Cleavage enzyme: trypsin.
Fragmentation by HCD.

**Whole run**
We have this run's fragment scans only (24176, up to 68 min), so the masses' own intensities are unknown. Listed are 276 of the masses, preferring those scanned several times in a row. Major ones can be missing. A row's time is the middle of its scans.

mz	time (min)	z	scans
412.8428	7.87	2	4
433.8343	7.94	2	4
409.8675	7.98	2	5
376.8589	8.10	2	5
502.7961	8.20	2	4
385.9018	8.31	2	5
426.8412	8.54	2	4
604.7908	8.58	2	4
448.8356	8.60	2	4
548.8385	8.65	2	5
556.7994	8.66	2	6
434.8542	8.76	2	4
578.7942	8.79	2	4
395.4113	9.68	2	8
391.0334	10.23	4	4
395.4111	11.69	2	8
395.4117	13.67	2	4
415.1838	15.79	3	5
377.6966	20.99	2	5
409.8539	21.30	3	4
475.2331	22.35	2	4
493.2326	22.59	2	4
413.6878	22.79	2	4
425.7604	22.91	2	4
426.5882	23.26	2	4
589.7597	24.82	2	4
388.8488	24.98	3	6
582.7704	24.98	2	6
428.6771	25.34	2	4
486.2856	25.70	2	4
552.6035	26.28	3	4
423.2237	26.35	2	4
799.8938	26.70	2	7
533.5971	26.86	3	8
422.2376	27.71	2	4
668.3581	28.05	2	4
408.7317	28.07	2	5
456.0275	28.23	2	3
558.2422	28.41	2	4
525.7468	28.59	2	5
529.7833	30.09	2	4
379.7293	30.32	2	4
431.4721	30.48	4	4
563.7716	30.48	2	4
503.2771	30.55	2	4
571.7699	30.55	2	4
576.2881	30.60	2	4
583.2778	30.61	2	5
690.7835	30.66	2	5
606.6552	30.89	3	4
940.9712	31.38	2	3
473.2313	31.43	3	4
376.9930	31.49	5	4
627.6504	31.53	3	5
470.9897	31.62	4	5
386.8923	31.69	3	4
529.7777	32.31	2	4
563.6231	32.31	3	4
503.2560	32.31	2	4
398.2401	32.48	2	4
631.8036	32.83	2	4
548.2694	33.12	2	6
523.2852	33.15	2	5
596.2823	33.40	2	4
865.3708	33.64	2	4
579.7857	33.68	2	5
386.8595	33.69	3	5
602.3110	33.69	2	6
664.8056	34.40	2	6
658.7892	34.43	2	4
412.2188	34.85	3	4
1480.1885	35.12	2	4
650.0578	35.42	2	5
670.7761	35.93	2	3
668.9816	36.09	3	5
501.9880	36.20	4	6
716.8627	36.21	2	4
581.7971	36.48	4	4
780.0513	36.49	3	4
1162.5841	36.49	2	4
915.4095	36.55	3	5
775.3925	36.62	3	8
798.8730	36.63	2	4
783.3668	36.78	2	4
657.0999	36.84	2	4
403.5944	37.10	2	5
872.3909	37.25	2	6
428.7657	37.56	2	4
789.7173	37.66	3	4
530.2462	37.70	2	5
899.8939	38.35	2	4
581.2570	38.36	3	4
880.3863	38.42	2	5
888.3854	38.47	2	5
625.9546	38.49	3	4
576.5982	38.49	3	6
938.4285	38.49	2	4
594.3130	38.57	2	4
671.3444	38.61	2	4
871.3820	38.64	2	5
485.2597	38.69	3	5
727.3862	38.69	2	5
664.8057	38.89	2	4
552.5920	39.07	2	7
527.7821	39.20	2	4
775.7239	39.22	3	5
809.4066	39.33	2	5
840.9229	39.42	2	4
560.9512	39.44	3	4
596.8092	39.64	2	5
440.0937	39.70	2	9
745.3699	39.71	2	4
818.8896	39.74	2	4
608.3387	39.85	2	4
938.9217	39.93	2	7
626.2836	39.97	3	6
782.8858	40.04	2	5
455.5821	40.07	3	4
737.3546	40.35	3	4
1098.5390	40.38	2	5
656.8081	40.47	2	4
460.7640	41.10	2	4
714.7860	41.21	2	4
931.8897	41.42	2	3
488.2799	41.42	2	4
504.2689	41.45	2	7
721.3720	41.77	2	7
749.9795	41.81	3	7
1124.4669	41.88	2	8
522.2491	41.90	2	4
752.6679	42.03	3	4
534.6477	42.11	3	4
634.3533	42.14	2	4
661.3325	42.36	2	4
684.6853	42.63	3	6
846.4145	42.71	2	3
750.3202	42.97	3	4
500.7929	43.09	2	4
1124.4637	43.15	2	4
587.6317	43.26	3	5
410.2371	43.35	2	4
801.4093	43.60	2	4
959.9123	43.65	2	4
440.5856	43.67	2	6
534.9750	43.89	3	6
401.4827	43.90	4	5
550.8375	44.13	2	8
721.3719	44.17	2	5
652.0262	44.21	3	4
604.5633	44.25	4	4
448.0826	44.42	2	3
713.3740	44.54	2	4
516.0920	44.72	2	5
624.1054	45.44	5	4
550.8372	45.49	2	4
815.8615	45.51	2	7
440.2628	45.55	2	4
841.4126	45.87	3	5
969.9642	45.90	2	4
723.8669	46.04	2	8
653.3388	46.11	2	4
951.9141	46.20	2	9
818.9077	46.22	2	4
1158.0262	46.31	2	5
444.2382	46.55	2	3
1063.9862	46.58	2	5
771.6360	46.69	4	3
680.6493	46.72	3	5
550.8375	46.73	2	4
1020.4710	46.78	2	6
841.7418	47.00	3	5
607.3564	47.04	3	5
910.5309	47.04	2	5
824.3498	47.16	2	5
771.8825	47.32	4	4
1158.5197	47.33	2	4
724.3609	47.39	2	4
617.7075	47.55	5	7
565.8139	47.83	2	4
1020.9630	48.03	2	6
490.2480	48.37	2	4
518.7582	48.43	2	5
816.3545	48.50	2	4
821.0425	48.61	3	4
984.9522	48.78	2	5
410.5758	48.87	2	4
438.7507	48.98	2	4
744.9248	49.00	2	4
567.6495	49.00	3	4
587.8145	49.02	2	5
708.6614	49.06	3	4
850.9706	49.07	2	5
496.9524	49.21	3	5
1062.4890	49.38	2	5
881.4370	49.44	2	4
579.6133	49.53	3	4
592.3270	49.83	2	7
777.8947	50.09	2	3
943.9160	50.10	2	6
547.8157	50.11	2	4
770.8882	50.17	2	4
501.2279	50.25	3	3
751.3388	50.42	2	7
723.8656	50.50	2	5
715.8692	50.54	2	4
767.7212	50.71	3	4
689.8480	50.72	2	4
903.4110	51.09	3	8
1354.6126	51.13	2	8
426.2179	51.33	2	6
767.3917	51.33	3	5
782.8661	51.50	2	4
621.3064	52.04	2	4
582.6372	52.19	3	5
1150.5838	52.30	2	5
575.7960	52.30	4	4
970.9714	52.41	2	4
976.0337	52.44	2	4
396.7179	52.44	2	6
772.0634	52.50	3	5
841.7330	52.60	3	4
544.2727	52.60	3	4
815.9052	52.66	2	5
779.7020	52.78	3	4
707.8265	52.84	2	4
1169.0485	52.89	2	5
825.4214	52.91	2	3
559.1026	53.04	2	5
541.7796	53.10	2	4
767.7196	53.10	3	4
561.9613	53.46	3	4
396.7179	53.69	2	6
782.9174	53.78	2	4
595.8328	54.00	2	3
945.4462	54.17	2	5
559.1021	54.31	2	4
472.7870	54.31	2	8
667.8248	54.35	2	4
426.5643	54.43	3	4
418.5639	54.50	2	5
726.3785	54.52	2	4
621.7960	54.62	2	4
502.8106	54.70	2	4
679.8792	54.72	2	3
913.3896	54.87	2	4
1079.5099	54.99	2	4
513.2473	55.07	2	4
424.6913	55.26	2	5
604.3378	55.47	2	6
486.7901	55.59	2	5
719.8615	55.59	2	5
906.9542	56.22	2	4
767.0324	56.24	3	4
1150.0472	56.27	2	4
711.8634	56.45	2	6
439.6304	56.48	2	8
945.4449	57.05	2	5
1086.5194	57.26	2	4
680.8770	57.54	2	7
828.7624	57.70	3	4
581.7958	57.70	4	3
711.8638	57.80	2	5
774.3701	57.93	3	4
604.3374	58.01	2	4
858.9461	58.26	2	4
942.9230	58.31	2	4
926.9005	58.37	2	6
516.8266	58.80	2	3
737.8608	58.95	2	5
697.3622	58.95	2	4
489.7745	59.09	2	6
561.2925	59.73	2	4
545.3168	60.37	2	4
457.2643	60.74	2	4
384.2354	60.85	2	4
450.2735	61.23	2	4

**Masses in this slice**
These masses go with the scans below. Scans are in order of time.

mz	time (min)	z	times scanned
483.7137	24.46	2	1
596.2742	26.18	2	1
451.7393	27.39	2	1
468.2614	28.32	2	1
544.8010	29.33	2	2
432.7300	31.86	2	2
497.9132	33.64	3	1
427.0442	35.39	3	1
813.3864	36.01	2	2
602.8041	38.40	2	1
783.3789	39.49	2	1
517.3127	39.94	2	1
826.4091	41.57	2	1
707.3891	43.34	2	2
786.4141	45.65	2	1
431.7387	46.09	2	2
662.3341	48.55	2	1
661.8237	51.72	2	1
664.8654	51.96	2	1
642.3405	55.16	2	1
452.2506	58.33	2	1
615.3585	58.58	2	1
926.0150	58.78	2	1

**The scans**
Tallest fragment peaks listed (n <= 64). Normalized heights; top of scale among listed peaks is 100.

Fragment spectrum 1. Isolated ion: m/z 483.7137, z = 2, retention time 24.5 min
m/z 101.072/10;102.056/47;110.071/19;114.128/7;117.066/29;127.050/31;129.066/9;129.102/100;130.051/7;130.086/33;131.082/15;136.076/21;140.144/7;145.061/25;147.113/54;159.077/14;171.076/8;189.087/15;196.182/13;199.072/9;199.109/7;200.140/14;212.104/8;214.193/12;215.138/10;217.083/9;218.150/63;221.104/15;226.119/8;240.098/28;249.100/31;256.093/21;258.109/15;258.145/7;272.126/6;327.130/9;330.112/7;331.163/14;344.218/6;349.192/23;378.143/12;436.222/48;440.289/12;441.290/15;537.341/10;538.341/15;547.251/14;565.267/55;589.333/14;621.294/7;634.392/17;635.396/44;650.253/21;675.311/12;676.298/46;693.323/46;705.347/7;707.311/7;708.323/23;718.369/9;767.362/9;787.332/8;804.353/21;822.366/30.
First choice: GSEQESMAK
Probability correct: 99%
Fragment ions: 101.072 (immonium Q) | 102.056 (immonium E) | 117.066 (a2) | 127.050 (b2-H2O) | 129.102 (y1-H2O) | 130.086 (y1-NH3) | 145.061 (b2) | 147.113 (y1) | 189.087 (internal SE-CO) | 199.072 (internal SE-H2O) | 200.140 (y2-H2O) | 217.083 (internal SE) | 218.150 (y2) | 240.098 (internal EQ-H2O) | 256.093 (b3-H2O) | 258.109 (internal EQ) | 349.192 (y3) | 436.222 (y4) | 547.251 (y5-H2O) | 565.267 (y5) | 675.311 (y6-H2O) | 676.298 (y6-NH3) | 693.323 (y6) | 804.353 (y7-H2O) | 822.366 (y7)

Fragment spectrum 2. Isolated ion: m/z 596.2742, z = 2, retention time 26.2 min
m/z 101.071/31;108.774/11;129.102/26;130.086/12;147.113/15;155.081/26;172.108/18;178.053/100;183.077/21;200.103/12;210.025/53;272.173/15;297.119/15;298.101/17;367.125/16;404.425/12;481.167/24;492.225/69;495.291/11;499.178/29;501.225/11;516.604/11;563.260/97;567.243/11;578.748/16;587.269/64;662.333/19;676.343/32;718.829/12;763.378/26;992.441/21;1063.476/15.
First choice: QADNSLAGC(cam)QK
Probability correct: 99%
Fragment ions: 101.071 (a1) | 129.102 (y1-H2O) | 130.086 (y1-NH3) | 147.113 (y1) | 172.108 (a2) | 183.077 (b2-NH3) | 200.103 (b2) | 297.119 (b3-H2O) | 298.101 (b3-NH3) | 492.225 (y4) | 499.178 (b5-NH3) | 563.260 (y5) | 587.269 (precursor-H2O^2) | 676.343 (y6) | 763.378 (y7) | 992.441 (y9) | 1063.476 (y10)

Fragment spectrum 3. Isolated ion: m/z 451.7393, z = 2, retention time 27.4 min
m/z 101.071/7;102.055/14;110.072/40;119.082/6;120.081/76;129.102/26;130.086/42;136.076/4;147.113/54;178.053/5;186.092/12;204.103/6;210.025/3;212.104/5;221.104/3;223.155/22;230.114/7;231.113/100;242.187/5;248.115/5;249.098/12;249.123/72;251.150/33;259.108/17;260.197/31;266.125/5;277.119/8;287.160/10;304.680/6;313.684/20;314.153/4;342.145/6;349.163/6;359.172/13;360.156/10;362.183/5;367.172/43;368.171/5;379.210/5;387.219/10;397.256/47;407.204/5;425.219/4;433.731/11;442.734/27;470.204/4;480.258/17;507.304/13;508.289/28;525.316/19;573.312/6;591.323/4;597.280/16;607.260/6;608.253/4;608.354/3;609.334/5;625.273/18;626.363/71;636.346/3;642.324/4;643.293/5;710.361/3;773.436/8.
First choice: EFTQHIK
Probability correct: 99%
Fragment ions: 101.071 (immonium Q) | 102.055 (a1) | 110.072 (immonium H) | 120.081 (immonium F) | 129.102 (y1-H2O) | 130.086 (y1-NH3) | 147.113 (y1) | 212.104 (internal TQ-H2O) | 223.155 (internal HI-CO) | 230.114 (internal TQ) | 242.187 (y2-H2O) | 249.123 (a2) | 251.150 (internal HI) | 259.108 (b2-H2O) | 260.197 (y2) | 266.125 (internal QH) | 277.119 (b2) | 304.680 (y5-H2O^2) | 313.684 (y5^2) | 349.163 (internal TQH-H2O) | 360.156 (b3-H2O) | 367.172 (internal TQH) | 379.210 (internal QHI) | 387.219 (y6^2) | 397.256 (y3) | 442.734 (precursor-H2O^2) | 480.258 (internal TQHI) | 507.304 (y4-H2O) | 508.289 (y4-NH3) | 525.316 (y4) | 608.354 (y5-H2O) | 609.334 (y5-NH3) | 625.273 (b5-H2O) | 626.363 (y5) | 773.436 (y6)

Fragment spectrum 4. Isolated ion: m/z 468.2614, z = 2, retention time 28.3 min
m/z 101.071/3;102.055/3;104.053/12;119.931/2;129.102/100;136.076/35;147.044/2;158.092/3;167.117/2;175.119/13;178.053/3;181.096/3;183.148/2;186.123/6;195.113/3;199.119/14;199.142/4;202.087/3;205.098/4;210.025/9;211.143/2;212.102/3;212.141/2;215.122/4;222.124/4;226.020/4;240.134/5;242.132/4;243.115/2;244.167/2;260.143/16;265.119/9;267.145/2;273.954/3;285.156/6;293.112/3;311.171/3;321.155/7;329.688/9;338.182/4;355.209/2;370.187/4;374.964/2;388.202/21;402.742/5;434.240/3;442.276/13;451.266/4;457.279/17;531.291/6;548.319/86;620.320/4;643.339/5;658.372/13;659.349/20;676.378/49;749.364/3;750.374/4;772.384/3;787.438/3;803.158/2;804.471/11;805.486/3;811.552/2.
First choice: MKQPLYR
Probability correct: 99%
Fragment ions: 101.071 (immonium Q) | 104.053 (immonium M) | 136.076 (immonium Y) | 158.092 (y1-NH3) | 175.119 (y1) | 183.148 (internal PL-CO) | 211.143 (internal PL) | 242.132 (b2-H2O) | 243.115 (b2-NH3) | 260.143 (b2) | 321.155 (y2-NH3) | 338.182 (y2) | 370.187 (b3-H2O) | 388.202 (b3) | 402.742 (y6^2) | 434.240 (y3-NH3) | 451.266 (y3) | 531.291 (y4-NH3) | 548.319 (y4) | 659.349 (y5-NH3) | 676.378 (y5) | 804.471 (y6)

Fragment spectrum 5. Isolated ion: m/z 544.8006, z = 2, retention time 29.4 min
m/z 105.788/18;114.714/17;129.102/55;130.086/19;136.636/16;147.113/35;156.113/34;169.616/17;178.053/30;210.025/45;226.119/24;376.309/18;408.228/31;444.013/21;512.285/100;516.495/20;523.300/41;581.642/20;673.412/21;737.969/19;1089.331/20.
First choice: not identified

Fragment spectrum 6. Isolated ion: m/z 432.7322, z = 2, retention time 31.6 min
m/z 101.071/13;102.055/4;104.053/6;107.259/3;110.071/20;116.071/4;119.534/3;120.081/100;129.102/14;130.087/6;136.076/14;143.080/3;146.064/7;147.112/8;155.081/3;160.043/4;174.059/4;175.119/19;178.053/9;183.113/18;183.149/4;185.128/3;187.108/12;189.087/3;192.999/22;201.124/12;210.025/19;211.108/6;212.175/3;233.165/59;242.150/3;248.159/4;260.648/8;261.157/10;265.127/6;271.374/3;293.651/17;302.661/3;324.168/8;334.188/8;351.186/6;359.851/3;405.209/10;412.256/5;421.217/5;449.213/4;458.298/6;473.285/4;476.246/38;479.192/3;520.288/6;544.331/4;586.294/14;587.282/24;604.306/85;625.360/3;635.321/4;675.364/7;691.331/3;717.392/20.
First choice: FLQATER
Probability correct: 75%
Runners-up: another sequence or form, 25%
Fragment ions: 101.071 (immonium Q) | 102.055 (immonium E) | 120.081 (immonium F) | 175.119 (y1) | 233.165 (a2) | 242.150 (internal LQ) | 261.157 (b2) | 293.651 (y5-H2O^2) | 302.661 (y5^2) | 405.209 (y3) | 476.246 (y4) | 586.294 (y5-H2O) | 587.282 (y5-NH3) | 604.306 (y5) | 717.392 (y6)

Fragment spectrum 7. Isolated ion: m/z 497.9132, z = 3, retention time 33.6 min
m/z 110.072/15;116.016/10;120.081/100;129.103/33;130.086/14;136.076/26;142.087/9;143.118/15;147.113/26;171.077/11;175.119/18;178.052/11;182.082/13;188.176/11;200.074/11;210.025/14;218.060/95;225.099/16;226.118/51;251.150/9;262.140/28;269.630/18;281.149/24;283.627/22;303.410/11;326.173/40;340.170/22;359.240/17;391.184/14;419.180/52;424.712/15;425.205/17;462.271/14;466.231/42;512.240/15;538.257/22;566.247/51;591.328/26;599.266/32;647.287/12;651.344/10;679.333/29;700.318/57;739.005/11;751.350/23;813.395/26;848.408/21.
First choice: SHGHFLLTSSYDK
Probability correct: 99%
Fragment ions: 110.072 (immonium H) | 120.081 (immonium F) | 129.103 (y1-H2O) | 130.086 (y1-NH3) | 136.076 (immonium Y) | 147.113 (y1) | 225.099 (b2) | 262.140 (y2) | 283.627 (b5^2) | 340.170 (b6^2) | 391.184 (a4) | 419.180 (b4) | 425.205 (y3) | 512.240 (y4) | 538.257 (a5) | 566.247 (b5) | 599.266 (y5) | 679.333 (b6) | 700.318 (y6) | 813.395 (y7)

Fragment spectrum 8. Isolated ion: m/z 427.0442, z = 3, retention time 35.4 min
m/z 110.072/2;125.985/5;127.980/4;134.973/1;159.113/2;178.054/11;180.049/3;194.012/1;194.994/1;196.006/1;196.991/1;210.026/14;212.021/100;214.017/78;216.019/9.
First choice: no peptide assigned

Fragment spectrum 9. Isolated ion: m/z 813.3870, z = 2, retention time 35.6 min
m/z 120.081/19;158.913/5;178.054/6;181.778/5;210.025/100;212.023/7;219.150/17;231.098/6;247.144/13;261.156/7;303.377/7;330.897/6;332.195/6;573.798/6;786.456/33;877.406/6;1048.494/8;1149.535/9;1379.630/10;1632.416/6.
First choice: FVTETGNESTDIANK
Probability correct: 90%
Fragment ions: 120.081 (immonium F) | 219.150 (a2) | 247.144 (b2) | 261.156 (y2) | 332.195 (y3) | 1048.494 (y10) | 1149.535 (y11) | 1379.630 (y13)

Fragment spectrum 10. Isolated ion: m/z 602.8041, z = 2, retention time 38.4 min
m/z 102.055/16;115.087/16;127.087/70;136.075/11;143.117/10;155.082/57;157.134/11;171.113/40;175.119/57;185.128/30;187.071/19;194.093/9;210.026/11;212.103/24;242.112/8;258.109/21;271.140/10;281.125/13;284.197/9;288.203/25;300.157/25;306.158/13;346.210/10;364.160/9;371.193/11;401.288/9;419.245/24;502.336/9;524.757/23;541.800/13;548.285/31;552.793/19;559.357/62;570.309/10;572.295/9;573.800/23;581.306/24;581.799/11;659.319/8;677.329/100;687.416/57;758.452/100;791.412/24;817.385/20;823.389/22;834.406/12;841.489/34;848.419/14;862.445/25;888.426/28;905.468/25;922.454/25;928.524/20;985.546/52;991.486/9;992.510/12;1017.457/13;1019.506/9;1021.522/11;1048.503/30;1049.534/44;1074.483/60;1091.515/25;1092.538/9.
First choice: IGEAR(cit)EELMR
Probability correct: 90%
Fragment ions: 102.055 (immonium E) | 143.117 (a2) | 171.113 (b2) | 175.119 (y1) | 258.109 (internal GEA) | 300.157 (b3) | 306.158 (y2) | 371.193 (b4) | 419.245 (y3) | 548.285 (y4) | 659.319 (y5-H2O) | 677.329 (y5) | 817.385 (y6-NH3) | 834.406 (y6) | 888.426 (y7-NH3) | 1017.457 (y8-NH3) | 1074.483 (y9-NH3) | 1091.515 (y9)

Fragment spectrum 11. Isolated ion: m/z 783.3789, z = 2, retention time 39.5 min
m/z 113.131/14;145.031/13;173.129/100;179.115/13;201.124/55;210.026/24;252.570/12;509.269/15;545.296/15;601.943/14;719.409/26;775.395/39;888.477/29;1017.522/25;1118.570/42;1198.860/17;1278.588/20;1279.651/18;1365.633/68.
First choice: TVSC(cam)TELTEEQLR
Probability correct: 99%
Fragment ions: 173.129 (a2) | 201.124 (b2) | 509.269 (y8^2) | 775.395 (y6) | 888.477 (y7) | 1017.522 (y8) | 1118.570 (y9) | 1365.633 (y11)

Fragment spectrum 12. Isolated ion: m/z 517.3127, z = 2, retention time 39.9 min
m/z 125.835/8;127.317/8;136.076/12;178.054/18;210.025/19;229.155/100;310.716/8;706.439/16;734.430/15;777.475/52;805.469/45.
First choice: APARPGAIAPL
Probability correct: 60%
Runners-up: another sequence or form, 40%
Fragment ions: 229.155 (y2) | 706.439 (a8) | 734.430 (b8) | 777.475 (y8-NH3) | 805.469 (b9)

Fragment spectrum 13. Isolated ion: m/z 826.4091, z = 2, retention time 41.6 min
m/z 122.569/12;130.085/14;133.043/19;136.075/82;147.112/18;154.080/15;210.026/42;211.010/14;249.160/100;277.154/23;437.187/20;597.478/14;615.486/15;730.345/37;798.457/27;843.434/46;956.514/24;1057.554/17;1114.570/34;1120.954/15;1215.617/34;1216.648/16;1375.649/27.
First choice: YIC(cam)TGTLLNNGNSPK
Probability correct: 99%
Fragment ions: 130.085 (y1-NH3) | 133.043 (immonium C(cam)) | 136.075 (immonium Y) | 147.112 (y1) | 249.160 (a2) | 277.154 (b2) | 437.187 (b3) | 730.345 (y7) | 843.434 (y8) | 956.514 (y9) | 1057.554 (y10) | 1114.570 (y11) | 1215.617 (y12) | 1375.649 (y13)

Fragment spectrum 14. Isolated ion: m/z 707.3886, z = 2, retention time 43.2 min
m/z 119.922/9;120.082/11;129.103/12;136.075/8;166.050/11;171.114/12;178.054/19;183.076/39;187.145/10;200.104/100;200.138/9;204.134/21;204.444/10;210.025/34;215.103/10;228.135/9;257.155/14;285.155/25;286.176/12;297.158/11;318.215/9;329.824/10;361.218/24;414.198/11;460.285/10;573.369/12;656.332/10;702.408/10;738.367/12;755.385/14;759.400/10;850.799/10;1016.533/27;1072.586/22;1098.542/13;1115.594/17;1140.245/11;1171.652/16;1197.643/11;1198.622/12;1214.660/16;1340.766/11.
First choice: AQVDANLELVR(cit)GK
Probability correct: 90%
Fragment ions: 129.103 (y1-H2O) | 183.076 (b2-NH3) | 200.104 (b2) | 204.134 (y2) | 361.218 (y3) | 414.198 (b4) | 460.285 (y4) | 573.369 (y5) | 702.408 (y6) | 1115.594 (y10) | 1197.643 (y11-NH3) | 1214.660 (y11)

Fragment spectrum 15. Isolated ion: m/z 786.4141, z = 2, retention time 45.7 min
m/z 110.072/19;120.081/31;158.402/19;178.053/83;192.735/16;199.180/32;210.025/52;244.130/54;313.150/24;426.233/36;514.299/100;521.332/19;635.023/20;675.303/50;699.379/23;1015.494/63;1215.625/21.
First choice: SGVLSIGC(cam)VGQPNVGK
Probability correct: 90%
Fragment ions: 244.130 (b3) | 426.233 (b5-H2O) | 514.299 (y5) | 699.379 (y7) | 1015.494 (y10) | 1215.625 (y12)

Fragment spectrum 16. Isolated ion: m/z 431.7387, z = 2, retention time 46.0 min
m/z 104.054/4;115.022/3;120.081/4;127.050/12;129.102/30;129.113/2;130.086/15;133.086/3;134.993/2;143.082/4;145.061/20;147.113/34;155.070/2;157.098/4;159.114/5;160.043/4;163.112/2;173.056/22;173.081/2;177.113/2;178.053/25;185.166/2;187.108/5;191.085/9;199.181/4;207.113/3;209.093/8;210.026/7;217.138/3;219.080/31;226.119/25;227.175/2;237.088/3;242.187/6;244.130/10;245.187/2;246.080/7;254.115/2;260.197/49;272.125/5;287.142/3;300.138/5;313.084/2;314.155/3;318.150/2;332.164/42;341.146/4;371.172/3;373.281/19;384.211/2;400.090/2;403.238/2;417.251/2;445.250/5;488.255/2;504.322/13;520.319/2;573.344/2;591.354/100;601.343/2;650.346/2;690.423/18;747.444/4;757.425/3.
First choice: DGVSMILK
Probability correct: 99%
Fragment ions: 104.054 (immonium M) | 129.102 (y1-H2O) | 130.086 (y1-NH3) | 145.061 (a2) | 147.113 (y1) | 157.098 (internal GV) | 159.114 (internal VS-CO) | 173.056 (b2) | 187.108 (internal VS) | 191.085 (internal SM-CO) | 199.181 (internal IL-CO) | 219.080 (internal SM) | 227.175 (internal IL) | 242.187 (y2-H2O) | 244.130 (a3) | 254.115 (b3-H2O) | 260.197 (y2) | 272.125 (b3) | 300.138 (internal VSM-H2O) | 314.155 (internal SMI-H2O) | 318.150 (internal VSM) | 332.164 (internal SMI) | 341.146 (b4-H2O) | 373.281 (y3) | 445.250 (internal SMIL) | 504.322 (y4) | 573.344 (y5-H2O) | 591.354 (y5) | 690.423 (y6) | 747.444 (y7)

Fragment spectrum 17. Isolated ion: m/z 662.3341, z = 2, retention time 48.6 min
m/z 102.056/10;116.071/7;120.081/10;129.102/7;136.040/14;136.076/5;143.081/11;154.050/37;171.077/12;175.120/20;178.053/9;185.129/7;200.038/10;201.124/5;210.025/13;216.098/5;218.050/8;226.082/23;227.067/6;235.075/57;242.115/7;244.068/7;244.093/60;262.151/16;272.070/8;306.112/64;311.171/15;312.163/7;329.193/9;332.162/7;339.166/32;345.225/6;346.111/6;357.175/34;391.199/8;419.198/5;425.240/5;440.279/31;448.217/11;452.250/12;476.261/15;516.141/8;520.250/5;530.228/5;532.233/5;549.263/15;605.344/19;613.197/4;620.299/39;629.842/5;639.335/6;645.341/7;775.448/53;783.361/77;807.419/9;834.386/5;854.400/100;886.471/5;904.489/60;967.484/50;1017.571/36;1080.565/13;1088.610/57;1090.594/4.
First choice: ENLLAYATGESR
Probability correct: 90%
Fragment ions: 102.056 (a1) | 136.076 (immonium Y) | 175.120 (y1) | 185.129 (internal LA) | 216.098 (a2) | 226.082 (b2-H2O) | 227.067 (b2-NH3) | 244.093 (b2) | 262.151 (y2) | 339.166 (b3-H2O) | 357.175 (b3) | 391.199 (y3) | 448.217 (y4) | 452.250 (b4-H2O) | 532.233 (y5-NH3) | 549.263 (y5) | 620.299 (y6) | 783.361 (y7) | 854.400 (y8) | 967.484 (y9) | 1080.565 (y10)

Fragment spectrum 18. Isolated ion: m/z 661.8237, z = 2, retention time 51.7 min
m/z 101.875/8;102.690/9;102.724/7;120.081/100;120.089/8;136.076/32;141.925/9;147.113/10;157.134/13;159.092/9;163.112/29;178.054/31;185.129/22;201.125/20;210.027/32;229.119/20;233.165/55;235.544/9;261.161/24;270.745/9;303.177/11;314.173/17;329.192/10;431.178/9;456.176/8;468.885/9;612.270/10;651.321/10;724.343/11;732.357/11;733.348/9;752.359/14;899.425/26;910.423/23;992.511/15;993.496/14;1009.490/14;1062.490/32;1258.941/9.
First choice: FLYFTNENFK
Probability correct: 90%
Fragment ions: 120.081 (immonium F) | 136.076 (immonium Y) | 147.113 (y1) | 233.165 (a2) | 261.161 (b2) | 651.321 (y5) | 752.359 (y6) | 899.425 (y7) | 1062.490 (y8)

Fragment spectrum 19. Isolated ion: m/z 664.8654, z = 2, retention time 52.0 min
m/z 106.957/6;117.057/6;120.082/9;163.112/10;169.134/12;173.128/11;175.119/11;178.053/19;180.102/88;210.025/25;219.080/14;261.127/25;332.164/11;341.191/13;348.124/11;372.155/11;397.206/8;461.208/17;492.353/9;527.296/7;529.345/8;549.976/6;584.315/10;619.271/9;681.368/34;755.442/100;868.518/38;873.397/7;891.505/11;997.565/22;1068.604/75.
First choice: LM(ox)AELPELLQR
Probability correct: 99%
Fragment ions: 175.119 (y1) | 219.080 (internal M(ox)A) | 261.127 (b2) | 332.164 (b3) | 348.124 (internal M(ox)AE) | 397.206 (b4-CH4SO) | 461.208 (b4) | 529.345 (y4) | 755.442 (y6) | 868.518 (y7) | 997.565 (y8) | 1068.604 (y9)
Likely co-fragmented peptide: ADANIPTAFSDPLPGPSAPR [z=3] - 527.296 (y5) | 584.315 (y6) | 681.368 (y7) | 891.505 (y9)

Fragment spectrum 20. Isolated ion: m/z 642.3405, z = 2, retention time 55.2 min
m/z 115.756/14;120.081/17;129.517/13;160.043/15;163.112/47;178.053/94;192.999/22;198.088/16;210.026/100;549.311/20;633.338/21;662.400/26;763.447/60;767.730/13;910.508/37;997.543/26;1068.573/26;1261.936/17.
First choice: QSASFTLNLFR
Probability correct: 99%
Fragment ions: 120.081 (immonium F) | 198.088 (b2-H2O) | 549.311 (y4) | 633.338 (precursor-H2O^2) | 662.400 (y5) | 763.447 (y6) | 910.508 (y7) | 997.543 (y8) | 1068.573 (y9)

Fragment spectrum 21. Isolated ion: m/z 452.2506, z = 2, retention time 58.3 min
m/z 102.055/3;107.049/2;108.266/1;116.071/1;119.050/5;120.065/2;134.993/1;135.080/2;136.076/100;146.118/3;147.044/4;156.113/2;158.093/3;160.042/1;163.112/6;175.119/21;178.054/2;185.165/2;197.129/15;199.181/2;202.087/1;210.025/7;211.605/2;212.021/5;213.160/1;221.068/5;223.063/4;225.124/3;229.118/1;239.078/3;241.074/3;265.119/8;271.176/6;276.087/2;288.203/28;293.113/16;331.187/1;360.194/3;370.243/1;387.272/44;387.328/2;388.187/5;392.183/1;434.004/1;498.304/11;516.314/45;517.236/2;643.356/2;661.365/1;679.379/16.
First choice: (pyro)-QLYEVLR
Probability correct: 99%
Fragment ions: 102.055 (immonium E) | 136.076 (immonium Y) | 158.093 (y1-NH3) | 175.119 (y1) | 185.165 (internal VL-CO) | 197.129 (a2) | 213.160 (internal VL) | 225.124 (b2) | 229.118 (internal EV) | 265.119 (internal YE-CO) | 271.176 (y2-NH3) | 288.203 (y2) | 293.113 (internal YE) | 331.187 (y5-H2O^2) | 360.194 (a3) | 370.243 (y3-NH3) | 387.272 (y3) | 388.187 (b3) | 392.183 (internal YEV) | 498.304 (y4-H2O) | 516.314 (y4) | 661.365 (y5-H2O) | 679.379 (y5)

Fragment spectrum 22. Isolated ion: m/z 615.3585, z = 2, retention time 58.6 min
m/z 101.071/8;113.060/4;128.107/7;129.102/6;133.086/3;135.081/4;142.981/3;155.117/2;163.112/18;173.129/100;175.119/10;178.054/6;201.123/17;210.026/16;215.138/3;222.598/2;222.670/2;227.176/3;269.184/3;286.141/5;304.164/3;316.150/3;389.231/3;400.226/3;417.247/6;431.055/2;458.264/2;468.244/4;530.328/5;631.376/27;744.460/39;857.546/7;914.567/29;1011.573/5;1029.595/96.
First choice: TVDGLLTLIER
Probability correct: 99%
Fragment ions: 173.129 (a2) | 175.119 (y1) | 201.123 (b2) | 215.138 (internal LT) | 227.176 (internal LL) | 286.141 (internal DGL) | 304.164 (y2) | 316.150 (b3) | 417.247 (y3) | 468.244 (b5-H2O) | 530.328 (y4) | 631.376 (y5) | 744.460 (y6) | 857.546 (y7) | 914.567 (y8) | 1029.595 (y9)

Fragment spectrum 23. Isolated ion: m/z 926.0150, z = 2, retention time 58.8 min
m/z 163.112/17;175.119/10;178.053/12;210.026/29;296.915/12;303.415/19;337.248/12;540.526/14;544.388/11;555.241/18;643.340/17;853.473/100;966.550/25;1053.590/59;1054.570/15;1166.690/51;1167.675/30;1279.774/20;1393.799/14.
First choice: IGTGENILSIPLPIEER
Probability correct: 99%
Fragment ions: 175.119 (y1) | 555.241 (b6-NH3) | 643.340 (y5) | 853.473 (y7) | 966.550 (y8) | 1053.590 (y9) | 1166.690 (y10) | 1279.774 (y11) | 1393.799 (y12)

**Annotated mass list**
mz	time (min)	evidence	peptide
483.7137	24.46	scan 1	GSEQESMAK
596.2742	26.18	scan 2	QADNSLAGC(cam)QK
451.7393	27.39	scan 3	EFTQHIK
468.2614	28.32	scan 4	MKQPLYR
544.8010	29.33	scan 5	unknown
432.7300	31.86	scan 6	FLQATER (uncertain)
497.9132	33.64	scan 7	SHGHFLLTSSYDK
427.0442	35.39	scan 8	unknown
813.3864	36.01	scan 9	FVTETGNESTDIANK
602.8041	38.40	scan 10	IGEAR(cit)EELMR
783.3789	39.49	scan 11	TVSC(cam)TELTEEQLR
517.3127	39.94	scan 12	APARPGAIAPL (uncertain)
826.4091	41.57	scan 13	YIC(cam)TGTLLNNGNSPK
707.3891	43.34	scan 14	AQVDANLELVR(cit)GK
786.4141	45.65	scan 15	SGVLSIGC(cam)VGQPNVGK
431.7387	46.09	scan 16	DGVSMILK
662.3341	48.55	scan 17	ENLLAYATGESR
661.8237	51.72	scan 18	FLYFTNENFK
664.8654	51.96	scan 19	LM(ox)AELPELLQR
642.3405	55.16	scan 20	QSASFTLNLFR
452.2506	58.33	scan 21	(pyro)-QLYEVLR
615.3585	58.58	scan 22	TVDGLLTLIER
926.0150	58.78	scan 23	IGTGENILSIPLPIEER